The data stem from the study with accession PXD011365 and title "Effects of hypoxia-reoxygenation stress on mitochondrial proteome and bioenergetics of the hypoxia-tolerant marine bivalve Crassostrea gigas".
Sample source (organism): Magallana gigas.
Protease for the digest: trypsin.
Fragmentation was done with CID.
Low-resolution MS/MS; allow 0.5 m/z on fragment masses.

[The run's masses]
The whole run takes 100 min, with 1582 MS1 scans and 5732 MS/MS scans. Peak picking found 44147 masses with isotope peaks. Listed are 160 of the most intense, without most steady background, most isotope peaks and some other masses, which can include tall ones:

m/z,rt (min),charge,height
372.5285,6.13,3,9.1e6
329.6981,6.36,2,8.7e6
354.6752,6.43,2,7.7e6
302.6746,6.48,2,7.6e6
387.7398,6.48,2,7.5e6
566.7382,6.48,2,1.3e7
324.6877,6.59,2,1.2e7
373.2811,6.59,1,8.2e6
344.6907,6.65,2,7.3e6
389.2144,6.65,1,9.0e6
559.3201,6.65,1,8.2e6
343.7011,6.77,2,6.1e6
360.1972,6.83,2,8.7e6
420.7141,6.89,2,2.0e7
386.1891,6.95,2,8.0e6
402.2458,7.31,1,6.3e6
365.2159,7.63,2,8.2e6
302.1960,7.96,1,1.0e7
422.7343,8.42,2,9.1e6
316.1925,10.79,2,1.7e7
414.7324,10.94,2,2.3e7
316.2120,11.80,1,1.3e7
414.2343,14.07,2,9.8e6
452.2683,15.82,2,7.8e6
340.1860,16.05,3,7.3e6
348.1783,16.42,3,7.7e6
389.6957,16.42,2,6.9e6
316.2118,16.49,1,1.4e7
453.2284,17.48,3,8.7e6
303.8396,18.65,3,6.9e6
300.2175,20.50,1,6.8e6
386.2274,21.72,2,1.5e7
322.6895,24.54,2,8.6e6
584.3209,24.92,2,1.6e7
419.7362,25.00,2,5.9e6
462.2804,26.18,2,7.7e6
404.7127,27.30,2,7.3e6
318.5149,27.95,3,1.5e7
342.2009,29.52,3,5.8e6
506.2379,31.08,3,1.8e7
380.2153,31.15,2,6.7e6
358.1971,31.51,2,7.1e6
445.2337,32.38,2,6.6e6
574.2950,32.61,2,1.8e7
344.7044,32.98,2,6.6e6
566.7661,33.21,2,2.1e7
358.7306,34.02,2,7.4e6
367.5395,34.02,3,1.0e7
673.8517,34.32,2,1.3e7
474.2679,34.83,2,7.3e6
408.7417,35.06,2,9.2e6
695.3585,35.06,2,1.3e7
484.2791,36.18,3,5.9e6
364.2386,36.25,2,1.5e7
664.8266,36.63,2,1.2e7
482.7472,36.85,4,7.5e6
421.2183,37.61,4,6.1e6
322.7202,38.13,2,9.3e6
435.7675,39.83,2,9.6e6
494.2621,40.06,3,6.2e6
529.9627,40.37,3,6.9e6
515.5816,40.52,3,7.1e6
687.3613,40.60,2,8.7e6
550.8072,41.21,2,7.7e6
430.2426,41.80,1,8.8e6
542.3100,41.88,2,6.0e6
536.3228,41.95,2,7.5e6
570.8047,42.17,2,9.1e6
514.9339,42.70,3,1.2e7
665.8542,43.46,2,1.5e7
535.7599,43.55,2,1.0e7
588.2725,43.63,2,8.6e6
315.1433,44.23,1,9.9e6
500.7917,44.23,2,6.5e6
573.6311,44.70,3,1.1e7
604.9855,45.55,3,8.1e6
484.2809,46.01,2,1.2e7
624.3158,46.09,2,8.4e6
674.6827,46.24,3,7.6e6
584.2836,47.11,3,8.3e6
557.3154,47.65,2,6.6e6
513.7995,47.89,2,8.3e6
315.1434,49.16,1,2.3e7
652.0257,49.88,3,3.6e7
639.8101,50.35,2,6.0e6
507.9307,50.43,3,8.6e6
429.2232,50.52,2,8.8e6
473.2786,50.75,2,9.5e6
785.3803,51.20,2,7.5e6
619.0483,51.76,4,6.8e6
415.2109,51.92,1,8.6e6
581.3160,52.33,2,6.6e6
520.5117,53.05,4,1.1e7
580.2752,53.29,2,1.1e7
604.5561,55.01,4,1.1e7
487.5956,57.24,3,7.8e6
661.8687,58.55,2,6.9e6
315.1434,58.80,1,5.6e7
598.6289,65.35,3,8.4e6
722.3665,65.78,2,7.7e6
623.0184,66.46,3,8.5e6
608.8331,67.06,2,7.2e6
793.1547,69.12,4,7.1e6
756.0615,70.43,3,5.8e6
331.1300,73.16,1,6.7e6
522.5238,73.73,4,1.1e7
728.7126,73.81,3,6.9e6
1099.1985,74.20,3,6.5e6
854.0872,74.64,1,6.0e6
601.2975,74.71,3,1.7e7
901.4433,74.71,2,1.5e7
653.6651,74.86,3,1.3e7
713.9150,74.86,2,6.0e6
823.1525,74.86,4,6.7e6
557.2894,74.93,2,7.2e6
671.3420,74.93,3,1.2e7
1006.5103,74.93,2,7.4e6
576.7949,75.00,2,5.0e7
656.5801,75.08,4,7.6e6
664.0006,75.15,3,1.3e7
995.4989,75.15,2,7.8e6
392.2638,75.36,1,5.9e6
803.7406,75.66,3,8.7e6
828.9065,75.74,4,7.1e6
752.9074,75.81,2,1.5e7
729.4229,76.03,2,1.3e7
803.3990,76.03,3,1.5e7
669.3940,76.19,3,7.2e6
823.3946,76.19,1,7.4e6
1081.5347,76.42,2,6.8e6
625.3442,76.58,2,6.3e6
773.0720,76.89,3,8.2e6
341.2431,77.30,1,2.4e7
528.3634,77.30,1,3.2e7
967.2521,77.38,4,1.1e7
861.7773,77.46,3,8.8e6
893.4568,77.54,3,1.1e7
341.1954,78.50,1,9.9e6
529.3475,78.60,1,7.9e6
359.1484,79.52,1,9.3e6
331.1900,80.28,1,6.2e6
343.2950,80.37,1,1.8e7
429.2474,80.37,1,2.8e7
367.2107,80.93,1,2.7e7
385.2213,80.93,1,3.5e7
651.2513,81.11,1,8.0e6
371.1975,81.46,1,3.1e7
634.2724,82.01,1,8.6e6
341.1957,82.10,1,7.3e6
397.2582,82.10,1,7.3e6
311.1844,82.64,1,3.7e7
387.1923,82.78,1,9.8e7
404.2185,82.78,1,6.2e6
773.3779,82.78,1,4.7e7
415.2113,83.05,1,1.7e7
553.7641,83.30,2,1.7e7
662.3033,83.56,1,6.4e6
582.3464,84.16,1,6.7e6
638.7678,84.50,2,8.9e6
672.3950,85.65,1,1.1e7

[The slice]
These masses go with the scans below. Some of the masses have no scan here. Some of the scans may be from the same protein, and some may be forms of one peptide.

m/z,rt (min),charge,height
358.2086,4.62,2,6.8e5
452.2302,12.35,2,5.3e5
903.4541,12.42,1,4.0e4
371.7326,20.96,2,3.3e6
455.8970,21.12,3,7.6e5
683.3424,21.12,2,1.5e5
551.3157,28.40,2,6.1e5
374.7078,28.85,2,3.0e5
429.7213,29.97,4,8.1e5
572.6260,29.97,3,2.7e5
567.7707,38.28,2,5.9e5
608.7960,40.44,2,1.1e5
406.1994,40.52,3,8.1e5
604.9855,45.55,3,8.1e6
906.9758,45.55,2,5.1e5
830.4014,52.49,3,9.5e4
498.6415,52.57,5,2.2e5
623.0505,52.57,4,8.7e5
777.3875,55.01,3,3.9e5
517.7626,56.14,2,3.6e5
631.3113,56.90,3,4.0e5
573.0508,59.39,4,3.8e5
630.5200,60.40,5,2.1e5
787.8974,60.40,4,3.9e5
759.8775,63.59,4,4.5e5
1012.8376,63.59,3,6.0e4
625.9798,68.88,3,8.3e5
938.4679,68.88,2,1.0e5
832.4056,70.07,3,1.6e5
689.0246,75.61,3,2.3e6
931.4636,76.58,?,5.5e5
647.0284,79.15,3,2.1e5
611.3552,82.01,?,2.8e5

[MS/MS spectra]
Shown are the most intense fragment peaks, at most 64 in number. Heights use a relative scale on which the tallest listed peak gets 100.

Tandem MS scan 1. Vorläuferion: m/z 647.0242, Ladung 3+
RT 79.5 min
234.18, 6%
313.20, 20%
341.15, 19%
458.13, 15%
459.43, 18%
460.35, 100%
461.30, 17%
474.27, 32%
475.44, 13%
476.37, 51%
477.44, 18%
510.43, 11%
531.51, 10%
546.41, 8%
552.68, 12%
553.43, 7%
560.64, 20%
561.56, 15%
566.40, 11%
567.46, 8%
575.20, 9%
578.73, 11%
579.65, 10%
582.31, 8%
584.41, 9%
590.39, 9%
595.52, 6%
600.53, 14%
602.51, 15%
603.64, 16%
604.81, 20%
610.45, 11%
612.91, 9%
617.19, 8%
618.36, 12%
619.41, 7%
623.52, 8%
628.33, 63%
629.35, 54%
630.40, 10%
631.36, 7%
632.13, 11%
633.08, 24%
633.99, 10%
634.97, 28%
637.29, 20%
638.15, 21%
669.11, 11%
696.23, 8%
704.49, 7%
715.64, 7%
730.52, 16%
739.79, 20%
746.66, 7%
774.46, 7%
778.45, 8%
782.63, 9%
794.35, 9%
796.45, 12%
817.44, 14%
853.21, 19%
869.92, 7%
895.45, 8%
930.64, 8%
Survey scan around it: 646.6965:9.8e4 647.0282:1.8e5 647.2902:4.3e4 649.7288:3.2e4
Fragment annotation: none made
Top candidate: unassigned

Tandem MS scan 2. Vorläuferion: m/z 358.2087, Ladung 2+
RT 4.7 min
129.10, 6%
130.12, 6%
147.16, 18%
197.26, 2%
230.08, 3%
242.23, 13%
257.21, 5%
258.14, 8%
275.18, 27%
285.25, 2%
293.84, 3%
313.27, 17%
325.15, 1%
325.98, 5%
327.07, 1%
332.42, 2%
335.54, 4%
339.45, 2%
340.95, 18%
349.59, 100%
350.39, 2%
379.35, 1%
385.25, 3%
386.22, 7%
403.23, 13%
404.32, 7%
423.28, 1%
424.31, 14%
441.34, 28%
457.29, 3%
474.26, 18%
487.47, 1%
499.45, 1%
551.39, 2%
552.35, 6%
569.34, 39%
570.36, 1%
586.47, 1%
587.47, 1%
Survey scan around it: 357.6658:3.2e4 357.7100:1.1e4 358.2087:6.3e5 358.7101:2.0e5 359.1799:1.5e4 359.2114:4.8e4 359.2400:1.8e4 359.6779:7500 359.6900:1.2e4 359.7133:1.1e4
Fragment annotation: 129.10 = y1-H2O, 130.12 = y1-NH3, 147.16 = y1, 242.23 = b2, 257.21 = y3-H2O, 258.14 = y3-NH3, 275.18 = y3, 285.25 = a3, 313.27 = b3, 349.59 = prec-H2O 2+, 385.25 = y4-H2O, 386.22 = y4-NH3, 403.23 = y4, 424.31 = b4-NH3, 441.34 = b4, 457.29 = y5-NH3, 474.26 = y5, 551.39 = b6-H2O, 552.35 = b6-NH3, 569.34 = b6, 570.36 = b6 M+1
Top candidate: LQAQGAK, favoured
From: Calcium-binding mitochondrial carrier protein SCaMC-2 (CGI_10017741, K1QR48, Magallana gigas), if the peptide is right

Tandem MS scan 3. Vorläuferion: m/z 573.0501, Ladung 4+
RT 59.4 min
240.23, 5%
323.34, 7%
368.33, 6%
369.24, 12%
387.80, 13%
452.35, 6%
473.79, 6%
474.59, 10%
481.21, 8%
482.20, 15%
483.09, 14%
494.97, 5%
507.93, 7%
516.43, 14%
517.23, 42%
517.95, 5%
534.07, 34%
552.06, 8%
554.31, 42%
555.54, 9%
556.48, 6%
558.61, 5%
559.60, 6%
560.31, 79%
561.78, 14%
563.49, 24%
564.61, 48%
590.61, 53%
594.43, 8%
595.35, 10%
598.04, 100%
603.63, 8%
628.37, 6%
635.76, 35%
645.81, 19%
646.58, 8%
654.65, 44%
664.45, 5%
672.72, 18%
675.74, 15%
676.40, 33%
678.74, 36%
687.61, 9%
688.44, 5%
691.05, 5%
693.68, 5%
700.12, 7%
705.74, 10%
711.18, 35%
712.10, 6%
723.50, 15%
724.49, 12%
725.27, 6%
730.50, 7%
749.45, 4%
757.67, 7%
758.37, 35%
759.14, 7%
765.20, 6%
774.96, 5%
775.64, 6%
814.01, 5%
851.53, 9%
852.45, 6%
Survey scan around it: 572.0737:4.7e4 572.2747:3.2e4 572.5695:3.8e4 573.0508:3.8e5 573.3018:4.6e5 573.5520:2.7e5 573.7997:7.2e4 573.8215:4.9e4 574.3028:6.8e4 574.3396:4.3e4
Fragment annotation: 369.24 = b3-NH3, 387.80 = y6 2+, 474.59 = y11 3+, 481.21 = b4-H2O, 482.20 = b4-NH3, 516.43 = y4, 517.23 = y12 3+, 560.31 = y13 3+, 590.61 = y9 2+, 594.43 = b5-H2O, 595.35 = b5-NH3, 598.04 = y14 3+, 635.76 = y15 3+, 654.65 = y10 2+, 678.74 = y16 3+, 711.18 = y11 2+, 723.50 = b6-H2O, 758.37 = b12 2+, 774.96 = y12 2+, 851.53 = b7-H2O
Top candidate: QQELLEKLQLYEEENARR, secure
From: Radixin (CGI_10017309, K1PUJ1, Magallana gigas)

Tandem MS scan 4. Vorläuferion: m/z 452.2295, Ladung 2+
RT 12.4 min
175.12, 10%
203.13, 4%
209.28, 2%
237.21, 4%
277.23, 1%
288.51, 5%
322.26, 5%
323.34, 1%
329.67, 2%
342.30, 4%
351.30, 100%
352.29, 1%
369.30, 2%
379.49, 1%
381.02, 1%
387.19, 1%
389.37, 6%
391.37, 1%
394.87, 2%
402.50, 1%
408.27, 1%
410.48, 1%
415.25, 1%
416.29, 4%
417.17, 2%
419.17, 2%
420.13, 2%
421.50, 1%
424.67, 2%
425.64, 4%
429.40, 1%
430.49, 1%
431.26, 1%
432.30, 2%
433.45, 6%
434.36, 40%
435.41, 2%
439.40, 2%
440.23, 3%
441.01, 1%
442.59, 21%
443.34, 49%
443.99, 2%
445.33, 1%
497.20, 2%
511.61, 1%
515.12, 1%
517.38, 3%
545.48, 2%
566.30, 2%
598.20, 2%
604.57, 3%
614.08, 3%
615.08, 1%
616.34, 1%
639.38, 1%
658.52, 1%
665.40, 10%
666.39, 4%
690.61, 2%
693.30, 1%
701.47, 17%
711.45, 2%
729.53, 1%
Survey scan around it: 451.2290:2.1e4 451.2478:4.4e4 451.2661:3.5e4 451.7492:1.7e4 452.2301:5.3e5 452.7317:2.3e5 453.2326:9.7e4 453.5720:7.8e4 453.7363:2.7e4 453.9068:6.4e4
Fragment annotation: 175.12 = a2 or y1, 203.13 = b2, 351.30 = y6 2+, 369.30 = b4-H2O, 389.37 = y3, 394.87 = y7 2+, 443.34 = prec-H2O 2+, 497.20 = b5-H2O, 517.38 = y4, 701.47 = y6
Top candidate: DSPSQTLR, secure
From: Alanine--glyoxylate aminotransferase 2, mitochondrial (A0A8W8K423, Magallana gigas)

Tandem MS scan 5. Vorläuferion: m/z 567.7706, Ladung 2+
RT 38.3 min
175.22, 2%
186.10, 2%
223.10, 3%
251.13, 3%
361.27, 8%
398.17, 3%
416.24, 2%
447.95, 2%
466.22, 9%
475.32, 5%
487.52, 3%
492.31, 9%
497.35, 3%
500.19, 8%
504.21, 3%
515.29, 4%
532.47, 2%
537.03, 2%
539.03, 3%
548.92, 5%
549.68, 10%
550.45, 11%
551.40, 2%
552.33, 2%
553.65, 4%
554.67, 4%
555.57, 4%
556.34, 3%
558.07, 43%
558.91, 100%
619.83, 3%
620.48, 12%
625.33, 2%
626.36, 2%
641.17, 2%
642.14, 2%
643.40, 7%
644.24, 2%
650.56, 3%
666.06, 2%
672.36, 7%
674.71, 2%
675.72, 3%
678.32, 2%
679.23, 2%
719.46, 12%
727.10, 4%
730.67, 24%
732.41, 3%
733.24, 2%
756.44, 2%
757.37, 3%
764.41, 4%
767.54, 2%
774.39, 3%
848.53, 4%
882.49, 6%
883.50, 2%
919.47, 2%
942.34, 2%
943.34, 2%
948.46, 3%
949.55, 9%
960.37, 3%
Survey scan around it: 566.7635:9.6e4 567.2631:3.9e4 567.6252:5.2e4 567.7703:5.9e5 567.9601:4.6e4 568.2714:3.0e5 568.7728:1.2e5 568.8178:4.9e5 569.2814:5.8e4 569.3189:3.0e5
Fragment annotation: 175.22 = y1, 186.10 = b2, 361.27 = y2, 398.17 = b4-H2O, 416.24 = b4, 466.22 = y7-H2O 2+, 492.31 = y3, 497.35 = b5-H2O, 515.29 = b5, 558.91 = prec-H2O 2+, 620.48 = y4, 625.33 = b6-H2O, 626.36 = b6-NH3, 643.40 = b6, 644.24 = b6 M+1, 719.46 = y5, 756.44 = b7-H2O, 757.37 = b7-NH3, 774.39 = b7, 848.53 = y6, 949.55 = y7
Top candidate: ANTEVQMWR, secure
From: Paramyosin (CGI_10025110, K1R1B3, Magallana gigas)

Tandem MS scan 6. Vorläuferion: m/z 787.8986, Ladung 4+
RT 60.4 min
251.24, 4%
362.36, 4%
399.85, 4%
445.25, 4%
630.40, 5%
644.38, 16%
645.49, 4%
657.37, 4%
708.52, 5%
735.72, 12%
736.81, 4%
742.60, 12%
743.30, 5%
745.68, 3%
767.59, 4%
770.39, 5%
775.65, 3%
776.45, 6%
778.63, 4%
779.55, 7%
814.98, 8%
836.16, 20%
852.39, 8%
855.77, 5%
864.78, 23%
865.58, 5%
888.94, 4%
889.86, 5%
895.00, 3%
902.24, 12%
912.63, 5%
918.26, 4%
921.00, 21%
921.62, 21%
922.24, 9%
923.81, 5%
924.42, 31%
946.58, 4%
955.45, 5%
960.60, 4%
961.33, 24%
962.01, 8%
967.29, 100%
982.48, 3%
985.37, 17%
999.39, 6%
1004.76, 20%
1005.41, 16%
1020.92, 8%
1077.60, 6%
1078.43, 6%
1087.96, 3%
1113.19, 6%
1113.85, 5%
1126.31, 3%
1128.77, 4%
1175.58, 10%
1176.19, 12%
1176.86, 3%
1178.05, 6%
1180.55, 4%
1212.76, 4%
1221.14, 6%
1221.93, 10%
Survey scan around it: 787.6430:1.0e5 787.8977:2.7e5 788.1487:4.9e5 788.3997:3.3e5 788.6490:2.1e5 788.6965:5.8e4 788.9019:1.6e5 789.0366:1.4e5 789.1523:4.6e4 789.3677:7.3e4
Fragment annotation: 251.24 = b2, 644.38 = y5, 645.49 = y5 M+1, 708.52 = b6, 735.72 = y12 2+, 742.60 = y19 3+, 836.16 = b22 3+, 852.39 = y22 3+, 864.78 = y14 2+, 921.00 = y15 2+, 924.42 = b8, 967.29 = y25 3+, 982.48 = y8-H2O, 985.37 = y16 2+, 1004.76 = y26 3+, 1020.92 = y17 2+, 1077.60 = y18 2+, 1113.19 = y19 2+, 1128.77 = y9, 1180.55 = b11, 1221.14 = y21 2+
Top candidate: HLESQLSEANAKIEEANRQIQDLNNQR, secure
From: Paramyosin (CGI_10025110, K1R1B3, Magallana gigas)

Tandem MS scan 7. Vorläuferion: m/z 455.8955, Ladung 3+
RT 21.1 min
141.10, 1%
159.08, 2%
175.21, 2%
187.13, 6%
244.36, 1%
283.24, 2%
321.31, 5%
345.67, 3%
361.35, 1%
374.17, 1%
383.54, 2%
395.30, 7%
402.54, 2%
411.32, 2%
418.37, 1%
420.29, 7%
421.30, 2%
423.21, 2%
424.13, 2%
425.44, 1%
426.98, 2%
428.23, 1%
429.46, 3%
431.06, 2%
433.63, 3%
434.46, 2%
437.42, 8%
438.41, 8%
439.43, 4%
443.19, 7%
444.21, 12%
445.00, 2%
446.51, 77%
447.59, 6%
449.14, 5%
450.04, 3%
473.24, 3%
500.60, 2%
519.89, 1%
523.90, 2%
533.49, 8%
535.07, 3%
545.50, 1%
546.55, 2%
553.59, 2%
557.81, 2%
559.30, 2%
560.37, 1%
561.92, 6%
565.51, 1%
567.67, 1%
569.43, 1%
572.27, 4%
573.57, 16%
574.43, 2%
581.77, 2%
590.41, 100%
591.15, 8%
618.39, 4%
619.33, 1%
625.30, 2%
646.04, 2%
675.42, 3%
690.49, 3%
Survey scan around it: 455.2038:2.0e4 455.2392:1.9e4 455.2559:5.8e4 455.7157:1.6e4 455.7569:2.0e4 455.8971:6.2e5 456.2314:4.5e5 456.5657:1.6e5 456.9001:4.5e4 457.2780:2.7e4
Fragment annotation: 159.08 = a2, 175.21 = y1, 187.13 = b2, 345.67 = y6 2+, 395.30 = y7 2+, 533.49 = y9 2+, 561.92 = y10 2+, 590.41 = y11 2+, 690.49 = y6
Top candidate: GEGGYLVNSKGER, secure
From: Succinate dehydrogenase [ubiquinone] flavoprotein subunit, mitochondrial (CGI_10022522, K1R115, Magallana gigas)

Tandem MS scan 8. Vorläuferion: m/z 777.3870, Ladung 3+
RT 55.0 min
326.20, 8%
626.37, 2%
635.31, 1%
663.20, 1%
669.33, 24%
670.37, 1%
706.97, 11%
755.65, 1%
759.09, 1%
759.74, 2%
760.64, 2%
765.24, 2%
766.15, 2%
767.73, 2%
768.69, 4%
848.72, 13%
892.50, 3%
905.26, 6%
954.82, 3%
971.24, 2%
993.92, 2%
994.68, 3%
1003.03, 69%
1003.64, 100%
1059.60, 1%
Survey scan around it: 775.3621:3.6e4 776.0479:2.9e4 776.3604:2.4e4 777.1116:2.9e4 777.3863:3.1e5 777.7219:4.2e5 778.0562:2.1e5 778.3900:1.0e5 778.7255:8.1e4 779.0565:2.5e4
Fragment annotation: 326.20 = b3, 669.33 = y18 3+, 706.97 = y19 3+, 848.72 = y15 2+, 905.26 = y16 2+, 954.82 = y17 2+, 1003.03 = y18 2+
Top candidate: DPIPVLPTVHYNM[+15.9949]GGTPTNYK, probable
From: Succinate dehydrogenase [ubiquinone] flavoprotein subunit, mitochondrial (CGI_10022522, K1R115, Magallana gigas)

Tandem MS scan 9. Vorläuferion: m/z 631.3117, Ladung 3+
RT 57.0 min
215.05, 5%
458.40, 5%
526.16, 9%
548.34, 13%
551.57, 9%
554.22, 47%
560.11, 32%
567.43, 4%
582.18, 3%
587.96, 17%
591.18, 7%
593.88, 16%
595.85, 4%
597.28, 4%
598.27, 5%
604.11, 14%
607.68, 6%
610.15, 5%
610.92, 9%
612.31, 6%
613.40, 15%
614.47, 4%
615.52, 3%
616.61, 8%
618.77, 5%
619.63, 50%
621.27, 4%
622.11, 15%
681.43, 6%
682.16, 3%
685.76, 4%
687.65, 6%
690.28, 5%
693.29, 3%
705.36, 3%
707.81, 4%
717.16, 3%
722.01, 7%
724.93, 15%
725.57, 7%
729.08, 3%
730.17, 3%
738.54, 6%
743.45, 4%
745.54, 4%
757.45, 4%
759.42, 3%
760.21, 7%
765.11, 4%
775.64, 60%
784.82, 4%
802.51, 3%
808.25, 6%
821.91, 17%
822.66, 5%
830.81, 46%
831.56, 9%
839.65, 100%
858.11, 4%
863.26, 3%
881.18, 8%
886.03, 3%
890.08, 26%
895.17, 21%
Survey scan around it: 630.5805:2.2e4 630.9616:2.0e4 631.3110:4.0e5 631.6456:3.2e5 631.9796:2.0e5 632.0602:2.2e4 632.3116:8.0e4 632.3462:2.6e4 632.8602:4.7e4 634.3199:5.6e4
Fragment annotation: 215.05 = b2, 551.57 = y9 2+, 554.22 = y4-H2O or y14-H2O 3+, 560.11 = y14 3+, 593.88 = y15 3+, 681.43 = y11 2+, 724.93 = y12 2+, 775.64 = y13 2+, 802.51 = y6, 839.65 = y14 2+, 881.18 = y15-H2O 2+, 890.08 = y15 2+
Top candidate: ITQTSM[+15.9949]LGELDDHFLR, secure
From: ER membrane protein complex subunit 1 (CGI_10002987, K1RUM2, Magallana gigas)

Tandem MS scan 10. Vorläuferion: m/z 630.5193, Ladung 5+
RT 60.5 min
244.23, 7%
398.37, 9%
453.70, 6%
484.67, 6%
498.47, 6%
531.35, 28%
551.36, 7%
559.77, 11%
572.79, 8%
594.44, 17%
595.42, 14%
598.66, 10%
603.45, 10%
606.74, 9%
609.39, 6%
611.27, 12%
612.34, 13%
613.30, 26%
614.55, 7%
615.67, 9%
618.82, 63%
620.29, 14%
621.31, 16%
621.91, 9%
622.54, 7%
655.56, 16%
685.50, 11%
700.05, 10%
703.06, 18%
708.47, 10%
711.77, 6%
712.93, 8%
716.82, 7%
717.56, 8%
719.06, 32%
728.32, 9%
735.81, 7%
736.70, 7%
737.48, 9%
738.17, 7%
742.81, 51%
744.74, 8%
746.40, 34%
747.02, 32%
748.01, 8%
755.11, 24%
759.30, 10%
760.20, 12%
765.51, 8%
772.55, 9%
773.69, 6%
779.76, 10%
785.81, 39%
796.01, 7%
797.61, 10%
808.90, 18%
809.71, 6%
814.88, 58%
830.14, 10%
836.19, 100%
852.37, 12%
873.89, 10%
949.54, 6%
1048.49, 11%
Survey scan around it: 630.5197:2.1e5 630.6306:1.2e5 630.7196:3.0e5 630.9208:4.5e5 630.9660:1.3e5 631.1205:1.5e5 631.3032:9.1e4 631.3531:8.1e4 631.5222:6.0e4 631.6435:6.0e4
Same neutral mass as scan 6, in a different charge state and at about the same time. The peaks in common include that scan's b6, b22 3+, y19 3+ and y22 3+.
Fragment annotation: 398.37 = b7 2+, 498.47 = b9 2+, 531.35 = y4, 700.05 = y11 2+, 708.47 = b6, 719.06 = y18 3+, 742.81 = y19 3+, 759.30 = y6, 785.81 = y20 3+, 797.61 = b21 3+, 814.88 = y21 3+, 836.19 = b22 3+, 852.37 = y22 3+
Top candidate: HLESQLSEANAKIEEANRQIQDLNNQR, probable
From: Paramyosin (CGI_10025110, K1R1B3, Magallana gigas)

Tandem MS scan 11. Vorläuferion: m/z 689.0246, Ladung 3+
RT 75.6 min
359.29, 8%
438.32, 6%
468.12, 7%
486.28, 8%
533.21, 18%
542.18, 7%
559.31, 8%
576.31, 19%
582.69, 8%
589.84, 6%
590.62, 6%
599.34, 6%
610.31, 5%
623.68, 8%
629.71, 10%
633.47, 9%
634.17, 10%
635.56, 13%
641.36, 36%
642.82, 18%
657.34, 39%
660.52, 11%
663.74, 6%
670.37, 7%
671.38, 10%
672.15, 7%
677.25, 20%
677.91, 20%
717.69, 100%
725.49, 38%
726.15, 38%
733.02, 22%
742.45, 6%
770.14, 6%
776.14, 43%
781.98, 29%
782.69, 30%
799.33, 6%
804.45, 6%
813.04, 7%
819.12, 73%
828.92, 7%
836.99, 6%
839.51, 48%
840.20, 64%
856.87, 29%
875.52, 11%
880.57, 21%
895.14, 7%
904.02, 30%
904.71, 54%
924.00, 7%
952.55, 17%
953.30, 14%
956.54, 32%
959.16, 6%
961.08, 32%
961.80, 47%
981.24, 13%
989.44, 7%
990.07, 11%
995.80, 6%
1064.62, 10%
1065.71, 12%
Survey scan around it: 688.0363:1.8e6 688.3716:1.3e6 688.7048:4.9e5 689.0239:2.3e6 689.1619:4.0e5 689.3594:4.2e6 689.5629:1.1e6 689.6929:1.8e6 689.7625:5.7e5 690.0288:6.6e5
Fragment annotation: 533.21 = y8 2+ or y4-H2O, 589.84 = y9 2+, 633.47 = y10 2+, 641.36 = y16 3+, 725.49 = y12 2+, 781.98 = y13 2+, 839.51 = y14 2+, 904.02 = y15 2+, 961.08 = y16 2+, 989.44 = y17 2+, 1065.71 = y8
Top candidate: SGNEDLALSLTQWVFKEK, secure
From: Dolichyl-diphosphooligosaccharide--protein glycosyltransferase 48 kDa subunit (A0A8W8K5P7, Magallana gigas)

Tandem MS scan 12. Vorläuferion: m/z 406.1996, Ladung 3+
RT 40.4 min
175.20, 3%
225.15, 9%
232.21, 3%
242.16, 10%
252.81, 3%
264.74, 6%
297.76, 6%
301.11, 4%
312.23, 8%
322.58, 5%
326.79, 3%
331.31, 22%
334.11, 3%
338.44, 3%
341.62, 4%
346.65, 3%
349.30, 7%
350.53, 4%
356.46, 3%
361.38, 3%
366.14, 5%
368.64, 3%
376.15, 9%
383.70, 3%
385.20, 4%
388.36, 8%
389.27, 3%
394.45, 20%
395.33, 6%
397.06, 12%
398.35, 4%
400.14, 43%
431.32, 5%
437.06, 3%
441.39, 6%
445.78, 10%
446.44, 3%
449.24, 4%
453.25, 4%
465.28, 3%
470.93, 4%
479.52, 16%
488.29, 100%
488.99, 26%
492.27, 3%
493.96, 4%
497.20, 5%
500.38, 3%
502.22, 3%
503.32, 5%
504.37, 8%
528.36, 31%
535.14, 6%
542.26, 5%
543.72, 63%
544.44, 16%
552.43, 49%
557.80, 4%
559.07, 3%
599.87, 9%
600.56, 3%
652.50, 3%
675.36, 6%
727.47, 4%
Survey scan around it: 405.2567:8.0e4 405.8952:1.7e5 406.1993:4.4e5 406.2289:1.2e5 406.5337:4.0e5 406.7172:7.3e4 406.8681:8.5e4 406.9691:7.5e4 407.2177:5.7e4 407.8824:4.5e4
Fragment annotation: 175.20 = y1, 225.15 = b2-NH3, 242.16 = b2, 312.23 = y2, 400.14 = prec-H2O 3+, 488.29 = y7 2+, 528.36 = y4, 542.26 = b4, 552.43 = y8 2+, 675.36 = y5
Top candidate: IQNWFSEHR, secure
From: Radixin (CGI_10017309, K1PUJ1, Magallana gigas)

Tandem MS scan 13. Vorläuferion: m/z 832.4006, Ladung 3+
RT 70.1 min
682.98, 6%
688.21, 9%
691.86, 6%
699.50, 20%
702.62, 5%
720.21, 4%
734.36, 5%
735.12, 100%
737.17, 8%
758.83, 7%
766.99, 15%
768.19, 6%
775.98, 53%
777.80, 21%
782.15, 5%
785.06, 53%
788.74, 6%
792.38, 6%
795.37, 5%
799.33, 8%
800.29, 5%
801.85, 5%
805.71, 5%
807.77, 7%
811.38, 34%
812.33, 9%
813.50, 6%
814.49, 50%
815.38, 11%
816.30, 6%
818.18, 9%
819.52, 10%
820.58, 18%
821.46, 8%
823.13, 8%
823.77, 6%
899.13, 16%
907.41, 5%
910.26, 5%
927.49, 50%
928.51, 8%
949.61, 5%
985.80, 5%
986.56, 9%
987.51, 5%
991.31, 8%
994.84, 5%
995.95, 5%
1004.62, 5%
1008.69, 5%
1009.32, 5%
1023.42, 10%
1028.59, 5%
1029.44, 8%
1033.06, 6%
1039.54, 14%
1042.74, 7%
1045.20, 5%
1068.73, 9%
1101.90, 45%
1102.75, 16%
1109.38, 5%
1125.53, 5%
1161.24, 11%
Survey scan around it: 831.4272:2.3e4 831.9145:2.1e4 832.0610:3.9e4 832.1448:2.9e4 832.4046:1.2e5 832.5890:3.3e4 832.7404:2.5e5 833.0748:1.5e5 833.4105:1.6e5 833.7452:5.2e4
Fragment annotation: 699.50 = y6, 735.12 = b13 2+, 775.98 = b14-H2O 2+, 785.06 = b14 2+, 811.38 = b7, 812.33 = b7 M+1, 814.49 = y7, 815.38 = y7 M+1, 899.13 = b16 2+, 927.49 = y8, 928.51 = y8 M+1, 1068.73 = b19 2+, 1161.24 = b21 2+
Top candidate: HLQDSTEPPTFESVIDPLENAR, probable
From: RNA helicase (CGI_10020391, K1Q8C5, Magallana gigas)

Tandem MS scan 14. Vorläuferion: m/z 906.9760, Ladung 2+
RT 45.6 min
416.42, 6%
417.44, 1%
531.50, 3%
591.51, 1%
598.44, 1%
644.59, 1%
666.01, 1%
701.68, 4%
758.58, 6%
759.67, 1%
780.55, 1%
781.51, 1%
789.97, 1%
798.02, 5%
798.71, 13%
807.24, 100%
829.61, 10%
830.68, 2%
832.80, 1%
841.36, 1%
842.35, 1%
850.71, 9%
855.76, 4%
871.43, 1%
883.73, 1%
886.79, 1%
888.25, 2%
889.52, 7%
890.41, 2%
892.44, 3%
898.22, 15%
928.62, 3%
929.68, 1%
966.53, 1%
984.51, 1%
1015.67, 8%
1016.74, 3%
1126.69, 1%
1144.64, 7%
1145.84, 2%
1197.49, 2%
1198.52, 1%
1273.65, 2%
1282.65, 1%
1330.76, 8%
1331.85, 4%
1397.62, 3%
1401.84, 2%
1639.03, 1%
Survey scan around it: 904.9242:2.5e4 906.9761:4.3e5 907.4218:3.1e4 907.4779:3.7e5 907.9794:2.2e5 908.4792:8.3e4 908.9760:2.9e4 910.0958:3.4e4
Fragment annotation: 416.42 = y3, 417.44 = y3 M+1, 531.50 = y4, 701.68 = y13 2+, 758.58 = y6, 759.67 = y6 M+1, 798.02 = y15-H2O 2+, 807.24 = y15 2+, 829.61 = y7, 830.68 = y7 M+1, 850.71 = y16 2+, 898.22 = prec-H2O 2+, 928.62 = y8, 929.68 = y8 M+1, 984.51 = b10, 1015.67 = y9, 1016.74 = y9 M+1, 1144.64 = y10, 1273.65 = y11, 1282.65 = b13, 1330.76 = y12, 1331.85 = y12 M+1, 1397.62 = b14
Top candidate: ISPNAGEESVANIDKLR, secure
From: Succinate dehydrogenase [ubiquinone] flavoprotein subunit, mitochondrial (CGI_10022522, K1R115, Magallana gigas)

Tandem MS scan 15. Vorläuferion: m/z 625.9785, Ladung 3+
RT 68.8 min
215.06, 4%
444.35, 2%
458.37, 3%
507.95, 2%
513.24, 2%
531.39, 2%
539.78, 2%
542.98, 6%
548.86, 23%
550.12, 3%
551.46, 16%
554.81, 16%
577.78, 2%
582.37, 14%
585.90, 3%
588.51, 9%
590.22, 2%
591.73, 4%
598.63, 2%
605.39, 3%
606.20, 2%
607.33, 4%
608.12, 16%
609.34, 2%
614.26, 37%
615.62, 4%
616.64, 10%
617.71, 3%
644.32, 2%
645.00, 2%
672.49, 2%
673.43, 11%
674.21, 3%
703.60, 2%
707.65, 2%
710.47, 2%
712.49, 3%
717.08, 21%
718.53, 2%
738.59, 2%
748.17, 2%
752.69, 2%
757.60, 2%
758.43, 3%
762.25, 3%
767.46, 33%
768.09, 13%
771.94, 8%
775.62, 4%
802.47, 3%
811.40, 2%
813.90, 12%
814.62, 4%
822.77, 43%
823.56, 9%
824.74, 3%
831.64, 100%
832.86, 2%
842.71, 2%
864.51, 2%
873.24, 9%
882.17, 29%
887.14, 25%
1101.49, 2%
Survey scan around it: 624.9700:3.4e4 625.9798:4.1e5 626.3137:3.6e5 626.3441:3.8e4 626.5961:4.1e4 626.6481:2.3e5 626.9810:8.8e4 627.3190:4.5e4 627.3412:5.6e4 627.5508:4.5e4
Relative to scan 9, the neutral mass is about 16.00 Da lighter. The peaks in common include that scan's b2, y6 and y9 2+. Moved by the same mass, divided by the ion's charge: that scan's y11 2+ to 673.43, y12 2+ to 717.08, y13 2+ to 767.46, y14 2+ to 831.64, y14 3+ to 554.81.
Fragment annotation: 215.06 = b2, 444.35 = b4, 458.37 = y7 2+, 513.24 = b5-H2O, 551.46 = y9 2+, 554.81 = y14 3+, 588.51 = y15 3+, 608.12 = y10 2+, 673.43 = y11 2+, 712.49 = b13-H2O 2+, 717.08 = y12 2+, 767.46 = y13 2+, 802.47 = y6, 822.77 = y14-H2O 2+ or y14-NH3 2+, 831.64 = y14 2+, 873.24 = y15-H2O 2+ or y15-NH3 2+, 882.17 = y15 2+, 1101.49 = y9
Top candidate: ITQTSMLGELDDHFLR, secure
From: ER membrane protein complex subunit 1 (CGI_10002987, K1RUM2, Magallana gigas)

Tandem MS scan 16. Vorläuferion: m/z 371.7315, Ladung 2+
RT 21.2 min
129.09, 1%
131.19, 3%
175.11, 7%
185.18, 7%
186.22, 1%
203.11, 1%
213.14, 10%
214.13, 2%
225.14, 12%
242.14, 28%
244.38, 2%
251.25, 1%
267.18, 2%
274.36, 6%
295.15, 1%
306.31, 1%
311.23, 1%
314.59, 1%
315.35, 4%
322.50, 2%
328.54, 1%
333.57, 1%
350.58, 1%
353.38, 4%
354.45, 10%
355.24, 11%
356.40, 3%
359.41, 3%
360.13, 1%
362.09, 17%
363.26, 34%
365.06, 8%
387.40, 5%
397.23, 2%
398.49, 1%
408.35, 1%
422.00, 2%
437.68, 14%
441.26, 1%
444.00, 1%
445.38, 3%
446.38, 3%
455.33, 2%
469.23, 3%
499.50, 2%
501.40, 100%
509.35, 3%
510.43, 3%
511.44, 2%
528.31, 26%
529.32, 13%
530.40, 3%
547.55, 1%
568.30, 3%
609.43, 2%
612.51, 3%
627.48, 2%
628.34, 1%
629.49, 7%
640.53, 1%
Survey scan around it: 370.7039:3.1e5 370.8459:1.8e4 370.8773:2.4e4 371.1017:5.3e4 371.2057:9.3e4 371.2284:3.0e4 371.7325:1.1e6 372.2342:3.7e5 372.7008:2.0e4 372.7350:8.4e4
Fragment annotation: 175.11 = y1, 225.14 = b3-NH3, 242.14 = b3, 274.36 = y2, 315.35 = y6 2+, 355.24 = b4, 356.40 = b4 M+1, 469.23 = b5, 501.40 = y4, 568.30 = b6, 629.49 = y6
Top candidate: IGAINVR, outside chance; QLLAAAR, outside chance
From: Acid ceramidase (CGI_10012485, K1RLU6, Magallana gigas), if the peptide is right

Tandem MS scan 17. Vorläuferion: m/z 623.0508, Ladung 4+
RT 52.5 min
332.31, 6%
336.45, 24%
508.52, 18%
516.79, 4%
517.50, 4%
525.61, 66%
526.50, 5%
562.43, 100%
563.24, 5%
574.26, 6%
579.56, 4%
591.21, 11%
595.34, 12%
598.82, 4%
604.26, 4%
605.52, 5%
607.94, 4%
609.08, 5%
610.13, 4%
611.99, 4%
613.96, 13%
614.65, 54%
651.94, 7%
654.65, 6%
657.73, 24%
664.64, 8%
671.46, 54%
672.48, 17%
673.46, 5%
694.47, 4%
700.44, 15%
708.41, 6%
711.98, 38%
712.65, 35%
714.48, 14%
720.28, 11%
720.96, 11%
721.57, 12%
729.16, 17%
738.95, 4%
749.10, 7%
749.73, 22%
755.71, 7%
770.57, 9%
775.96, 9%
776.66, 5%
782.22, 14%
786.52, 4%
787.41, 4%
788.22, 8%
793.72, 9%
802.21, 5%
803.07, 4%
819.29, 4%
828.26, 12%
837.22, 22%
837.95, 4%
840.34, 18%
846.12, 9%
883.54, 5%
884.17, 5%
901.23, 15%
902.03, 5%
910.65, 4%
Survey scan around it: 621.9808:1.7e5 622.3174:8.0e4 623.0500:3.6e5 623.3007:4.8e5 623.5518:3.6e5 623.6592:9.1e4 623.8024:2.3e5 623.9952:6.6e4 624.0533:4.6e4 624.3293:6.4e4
Fragment annotation: 332.31 = y3, 336.45 = y6 2+, 525.61 = y9 2+, 562.43 = y14 3+, 614.65 = y15 3+, 664.64 = y11 2+, 671.46 = y6, 672.48 = y6 M+1, 711.98 = b11-H2O 2+, 720.96 = b11 2+, 729.16 = y12 2+, 786.52 = y13 2+, 846.12 = b13 2+
Top candidate: EDFKERLDEYDYSKPLEGQK, secure
From: Succinate dehydrogenase [ubiquinone] flavoprotein subunit, mitochondrial (CGI_10022522, K1R115, Magallana gigas)

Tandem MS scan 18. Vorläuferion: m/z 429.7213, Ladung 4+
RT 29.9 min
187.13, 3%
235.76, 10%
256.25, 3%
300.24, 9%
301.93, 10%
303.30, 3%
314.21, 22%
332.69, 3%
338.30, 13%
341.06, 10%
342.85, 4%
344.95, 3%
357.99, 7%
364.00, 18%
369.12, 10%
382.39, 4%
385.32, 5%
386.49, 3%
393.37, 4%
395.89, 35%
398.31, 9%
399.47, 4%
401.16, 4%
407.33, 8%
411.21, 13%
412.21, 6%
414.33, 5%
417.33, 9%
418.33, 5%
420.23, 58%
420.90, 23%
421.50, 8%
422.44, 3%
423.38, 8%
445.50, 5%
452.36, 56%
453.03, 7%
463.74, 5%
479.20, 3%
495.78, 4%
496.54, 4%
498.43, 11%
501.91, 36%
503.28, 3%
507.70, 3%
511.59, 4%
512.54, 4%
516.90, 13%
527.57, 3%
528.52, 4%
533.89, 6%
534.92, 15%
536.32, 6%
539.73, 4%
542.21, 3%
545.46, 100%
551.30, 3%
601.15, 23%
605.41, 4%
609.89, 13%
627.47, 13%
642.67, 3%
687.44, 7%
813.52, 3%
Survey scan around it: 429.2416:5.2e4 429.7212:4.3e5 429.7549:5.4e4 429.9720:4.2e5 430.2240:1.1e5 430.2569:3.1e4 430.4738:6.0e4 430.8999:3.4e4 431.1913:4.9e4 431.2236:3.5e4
Fragment annotation: 256.25 = b2, 301.93 = y7 3+, 314.21 = b5 2+ or y2-NH3, 338.30 = y5 2+, 364.00 = y9 3+, 385.32 = b3, 395.89 = y6 2+, 398.31 = b7-H2O 2+, 407.33 = b7 2+, 452.36 = y7 2+, 498.43 = b4, 516.90 = y8 2+, 545.46 = y9 2+, 609.89 = y10 2+, 627.47 = b5, 813.52 = b7
Top candidate: VRELEGELDSEQRR, secure
From: Paramyosin (CGI_10025110, K1R1B3, Magallana gigas)

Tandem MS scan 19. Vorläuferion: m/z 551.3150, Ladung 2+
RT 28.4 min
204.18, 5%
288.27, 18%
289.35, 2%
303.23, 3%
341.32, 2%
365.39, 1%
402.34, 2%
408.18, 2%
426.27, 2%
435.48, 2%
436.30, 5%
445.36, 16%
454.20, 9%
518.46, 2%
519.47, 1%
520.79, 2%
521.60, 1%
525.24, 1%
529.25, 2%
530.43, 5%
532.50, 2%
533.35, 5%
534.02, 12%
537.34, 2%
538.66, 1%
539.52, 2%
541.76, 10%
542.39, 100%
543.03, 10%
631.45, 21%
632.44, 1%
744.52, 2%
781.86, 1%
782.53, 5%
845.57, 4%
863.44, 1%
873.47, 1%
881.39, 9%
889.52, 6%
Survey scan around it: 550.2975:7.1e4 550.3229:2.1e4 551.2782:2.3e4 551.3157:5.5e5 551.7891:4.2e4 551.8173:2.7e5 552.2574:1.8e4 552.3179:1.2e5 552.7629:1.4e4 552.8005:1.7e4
Fragment annotation: 204.18 = y2, 303.23 = y3, 341.32 = b3-NH3, 402.34 = y4, 454.20 = b4-NH3, 530.43 = y5, 542.39 = prec-H2O 2+, 631.45 = y6, 632.44 = y6 M+1, 782.53 = b7-NH3, 845.57 = y8, 881.39 = b8-NH3
Top candidate: QQTITQVVGK, secure
From: ER membrane protein complex subunit 1 (CGI_10002987, K1RUM2, Magallana gigas)

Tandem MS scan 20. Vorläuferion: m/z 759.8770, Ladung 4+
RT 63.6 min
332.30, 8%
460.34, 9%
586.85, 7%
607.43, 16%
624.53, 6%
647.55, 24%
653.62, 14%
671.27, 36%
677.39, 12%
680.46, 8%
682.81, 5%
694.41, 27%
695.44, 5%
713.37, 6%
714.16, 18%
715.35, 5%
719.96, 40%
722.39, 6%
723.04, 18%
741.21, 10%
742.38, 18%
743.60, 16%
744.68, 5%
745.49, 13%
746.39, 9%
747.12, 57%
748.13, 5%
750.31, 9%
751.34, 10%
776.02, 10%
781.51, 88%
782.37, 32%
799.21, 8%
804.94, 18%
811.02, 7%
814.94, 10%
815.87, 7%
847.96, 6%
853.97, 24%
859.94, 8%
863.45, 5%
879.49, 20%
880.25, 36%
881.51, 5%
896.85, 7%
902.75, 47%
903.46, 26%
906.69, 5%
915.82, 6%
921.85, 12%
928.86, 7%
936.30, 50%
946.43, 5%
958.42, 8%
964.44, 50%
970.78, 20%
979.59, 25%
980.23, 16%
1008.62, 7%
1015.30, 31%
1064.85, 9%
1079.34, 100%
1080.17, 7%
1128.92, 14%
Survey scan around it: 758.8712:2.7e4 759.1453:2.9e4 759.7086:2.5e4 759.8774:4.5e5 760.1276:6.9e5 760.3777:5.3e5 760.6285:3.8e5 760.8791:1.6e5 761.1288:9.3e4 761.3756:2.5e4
Fragment annotation: 332.30 = y3, 460.34 = y4, 607.43 = y5, 653.62 = b18 3+, 677.39 = y6-NH3 or b19 3+, 694.41 = y6, 695.44 = y6 M+1, 719.96 = b20 3+, 741.21 = y20 3+, 781.51 = y7, 782.37 = y7 M+1, 814.94 = b15 2+, 859.94 = b24 3+, 863.45 = y8-NH3, 879.49 = b16 2+, 902.75 = b25 3+, 936.30 = b17 2+, 964.44 = b27 3+, 979.59 = b18 2+, 1008.62 = y9, 1015.30 = b19 2+, 1079.34 = b20 2+, 1128.92 = b21 2+
Top candidate: KAAESELSEANERVNELSAQVSSFQGQK, secure
From: Paramyosin (CGI_10025110, K1R1B3, Magallana gigas)

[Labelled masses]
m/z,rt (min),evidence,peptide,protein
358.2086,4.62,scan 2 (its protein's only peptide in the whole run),LQAQGAK (uncertain),"Calcium-binding mitochondrial carrier protein SCaMC-2 (K1QR48), if the peptide is right (rests on one peptide)"
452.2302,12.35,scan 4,DSPSQTLR,"Alanine--glyoxylate aminotransferase 2, mitochondrial (A0A8W8K423)"
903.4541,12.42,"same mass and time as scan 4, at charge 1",DSPSQTLR,"Alanine--glyoxylate aminotransferase 2, mitochondrial (A0A8W8K423)"
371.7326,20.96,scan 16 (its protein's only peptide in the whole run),IGAINVR (only a guess),"Acid ceramidase (K1RLU6), if the peptide is right (rests on one peptide)"
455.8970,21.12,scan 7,GEGGYLVNSKGER,"Succinate dehydrogenase [ubiquinone] flavoprotein subunit, mitochondrial (K1R115)"
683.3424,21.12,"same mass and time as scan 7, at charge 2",GEGGYLVNSKGER,"Succinate dehydrogenase [ubiquinone] flavoprotein subunit, mitochondrial (K1R115)"
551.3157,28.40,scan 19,QQTITQVVGK,ER membrane protein complex subunit 1 (K1RUM2)
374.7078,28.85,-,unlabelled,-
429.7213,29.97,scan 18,VRELEGELDSEQRR,Paramyosin (K1R1B3)
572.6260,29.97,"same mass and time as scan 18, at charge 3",VRELEGELDSEQRR,Paramyosin (K1R1B3)
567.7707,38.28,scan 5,ANTEVQMWR,Paramyosin (K1R1B3)
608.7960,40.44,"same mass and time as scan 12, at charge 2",IQNWFSEHR,Radixin (K1PUJ1)
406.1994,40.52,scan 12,IQNWFSEHR,Radixin (K1PUJ1)
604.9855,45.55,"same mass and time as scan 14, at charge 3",ISPNAGEESVANIDKLR,"Succinate dehydrogenase [ubiquinone] flavoprotein subunit, mitochondrial (K1R115)"
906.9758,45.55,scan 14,ISPNAGEESVANIDKLR,"Succinate dehydrogenase [ubiquinone] flavoprotein subunit, mitochondrial (K1R115)"
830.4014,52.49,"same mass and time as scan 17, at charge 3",EDFKERLDEYDYSKPLEGQK,"Succinate dehydrogenase [ubiquinone] flavoprotein subunit, mitochondrial (K1R115)"
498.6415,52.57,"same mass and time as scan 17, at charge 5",EDFKERLDEYDYSKPLEGQK,"Succinate dehydrogenase [ubiquinone] flavoprotein subunit, mitochondrial (K1R115)"
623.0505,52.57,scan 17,EDFKERLDEYDYSKPLEGQK,"Succinate dehydrogenase [ubiquinone] flavoprotein subunit, mitochondrial (K1R115)"
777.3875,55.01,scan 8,DPIPVLPTVHYNM[+15.9949]GGTPTNYK,"Succinate dehydrogenase [ubiquinone] flavoprotein subunit, mitochondrial (K1R115)"
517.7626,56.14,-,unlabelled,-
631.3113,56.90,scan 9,ITQTSM[+15.9949]LGELDDHFLR,ER membrane protein complex subunit 1 (K1RUM2)
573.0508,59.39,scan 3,QQELLEKLQLYEEENARR,Radixin (K1PUJ1)
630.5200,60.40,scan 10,HLESQLSEANAKIEEANRQIQDLNNQR,Paramyosin (K1R1B3)
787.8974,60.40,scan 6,HLESQLSEANAKIEEANRQIQDLNNQR,Paramyosin (K1R1B3)
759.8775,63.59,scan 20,KAAESELSEANERVNELSAQVSSFQGQK,Paramyosin (K1R1B3)
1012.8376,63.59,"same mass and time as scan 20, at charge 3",KAAESELSEANERVNELSAQVSSFQGQK,Paramyosin (K1R1B3)
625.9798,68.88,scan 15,ITQTSMLGELDDHFLR,ER membrane protein complex subunit 1 (K1RUM2)
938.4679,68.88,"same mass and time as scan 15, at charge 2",ITQTSMLGELDDHFLR,ER membrane protein complex subunit 1 (K1RUM2)
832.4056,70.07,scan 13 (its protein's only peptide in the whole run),HLQDSTEPPTFESVIDPLENAR,RNA helicase (K1Q8C5) (rests on one peptide)
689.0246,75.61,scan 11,SGNEDLALSLTQWVFKEK,Dolichyl-diphosphooligosaccharide--protein glycosyltransferase 48 kDa subunit (A0A8W8K5P7)
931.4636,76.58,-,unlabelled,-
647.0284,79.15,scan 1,unlabelled,-
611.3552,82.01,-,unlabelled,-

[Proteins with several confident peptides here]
- Scans 3 and 12: 2 peptides of Radixin (CGI_10017309, K1PUJ1, Magallana gigas). These scans cover residues 189-197 and 354-371 of its 588 residues.
- Scans 5, 6, 10, 18 and 20: 4 peptides of Paramyosin (CGI_10025110, K1R1B3, Magallana gigas). These scans cover residues 268-294, 381-389, 439-466 and 558-571 of its 712 residues.
- Scans 7, 8, 14 and 17: 4 peptides of Succinate dehydrogenase [ubiquinone] flavoprotein subunit, mitochondrial (CGI_10022522, K1R115, Magallana gigas). These scans cover residues 445-457, 530-550, 616-632 and 727-746 of its 771 residues.
- Scans 9, 15 and 19: 2 peptides of ER membrane protein complex subunit 1 (CGI_10002987, K1RUM2, Magallana gigas). These scans cover residues 607-622 and 689-698 of its 983 residues.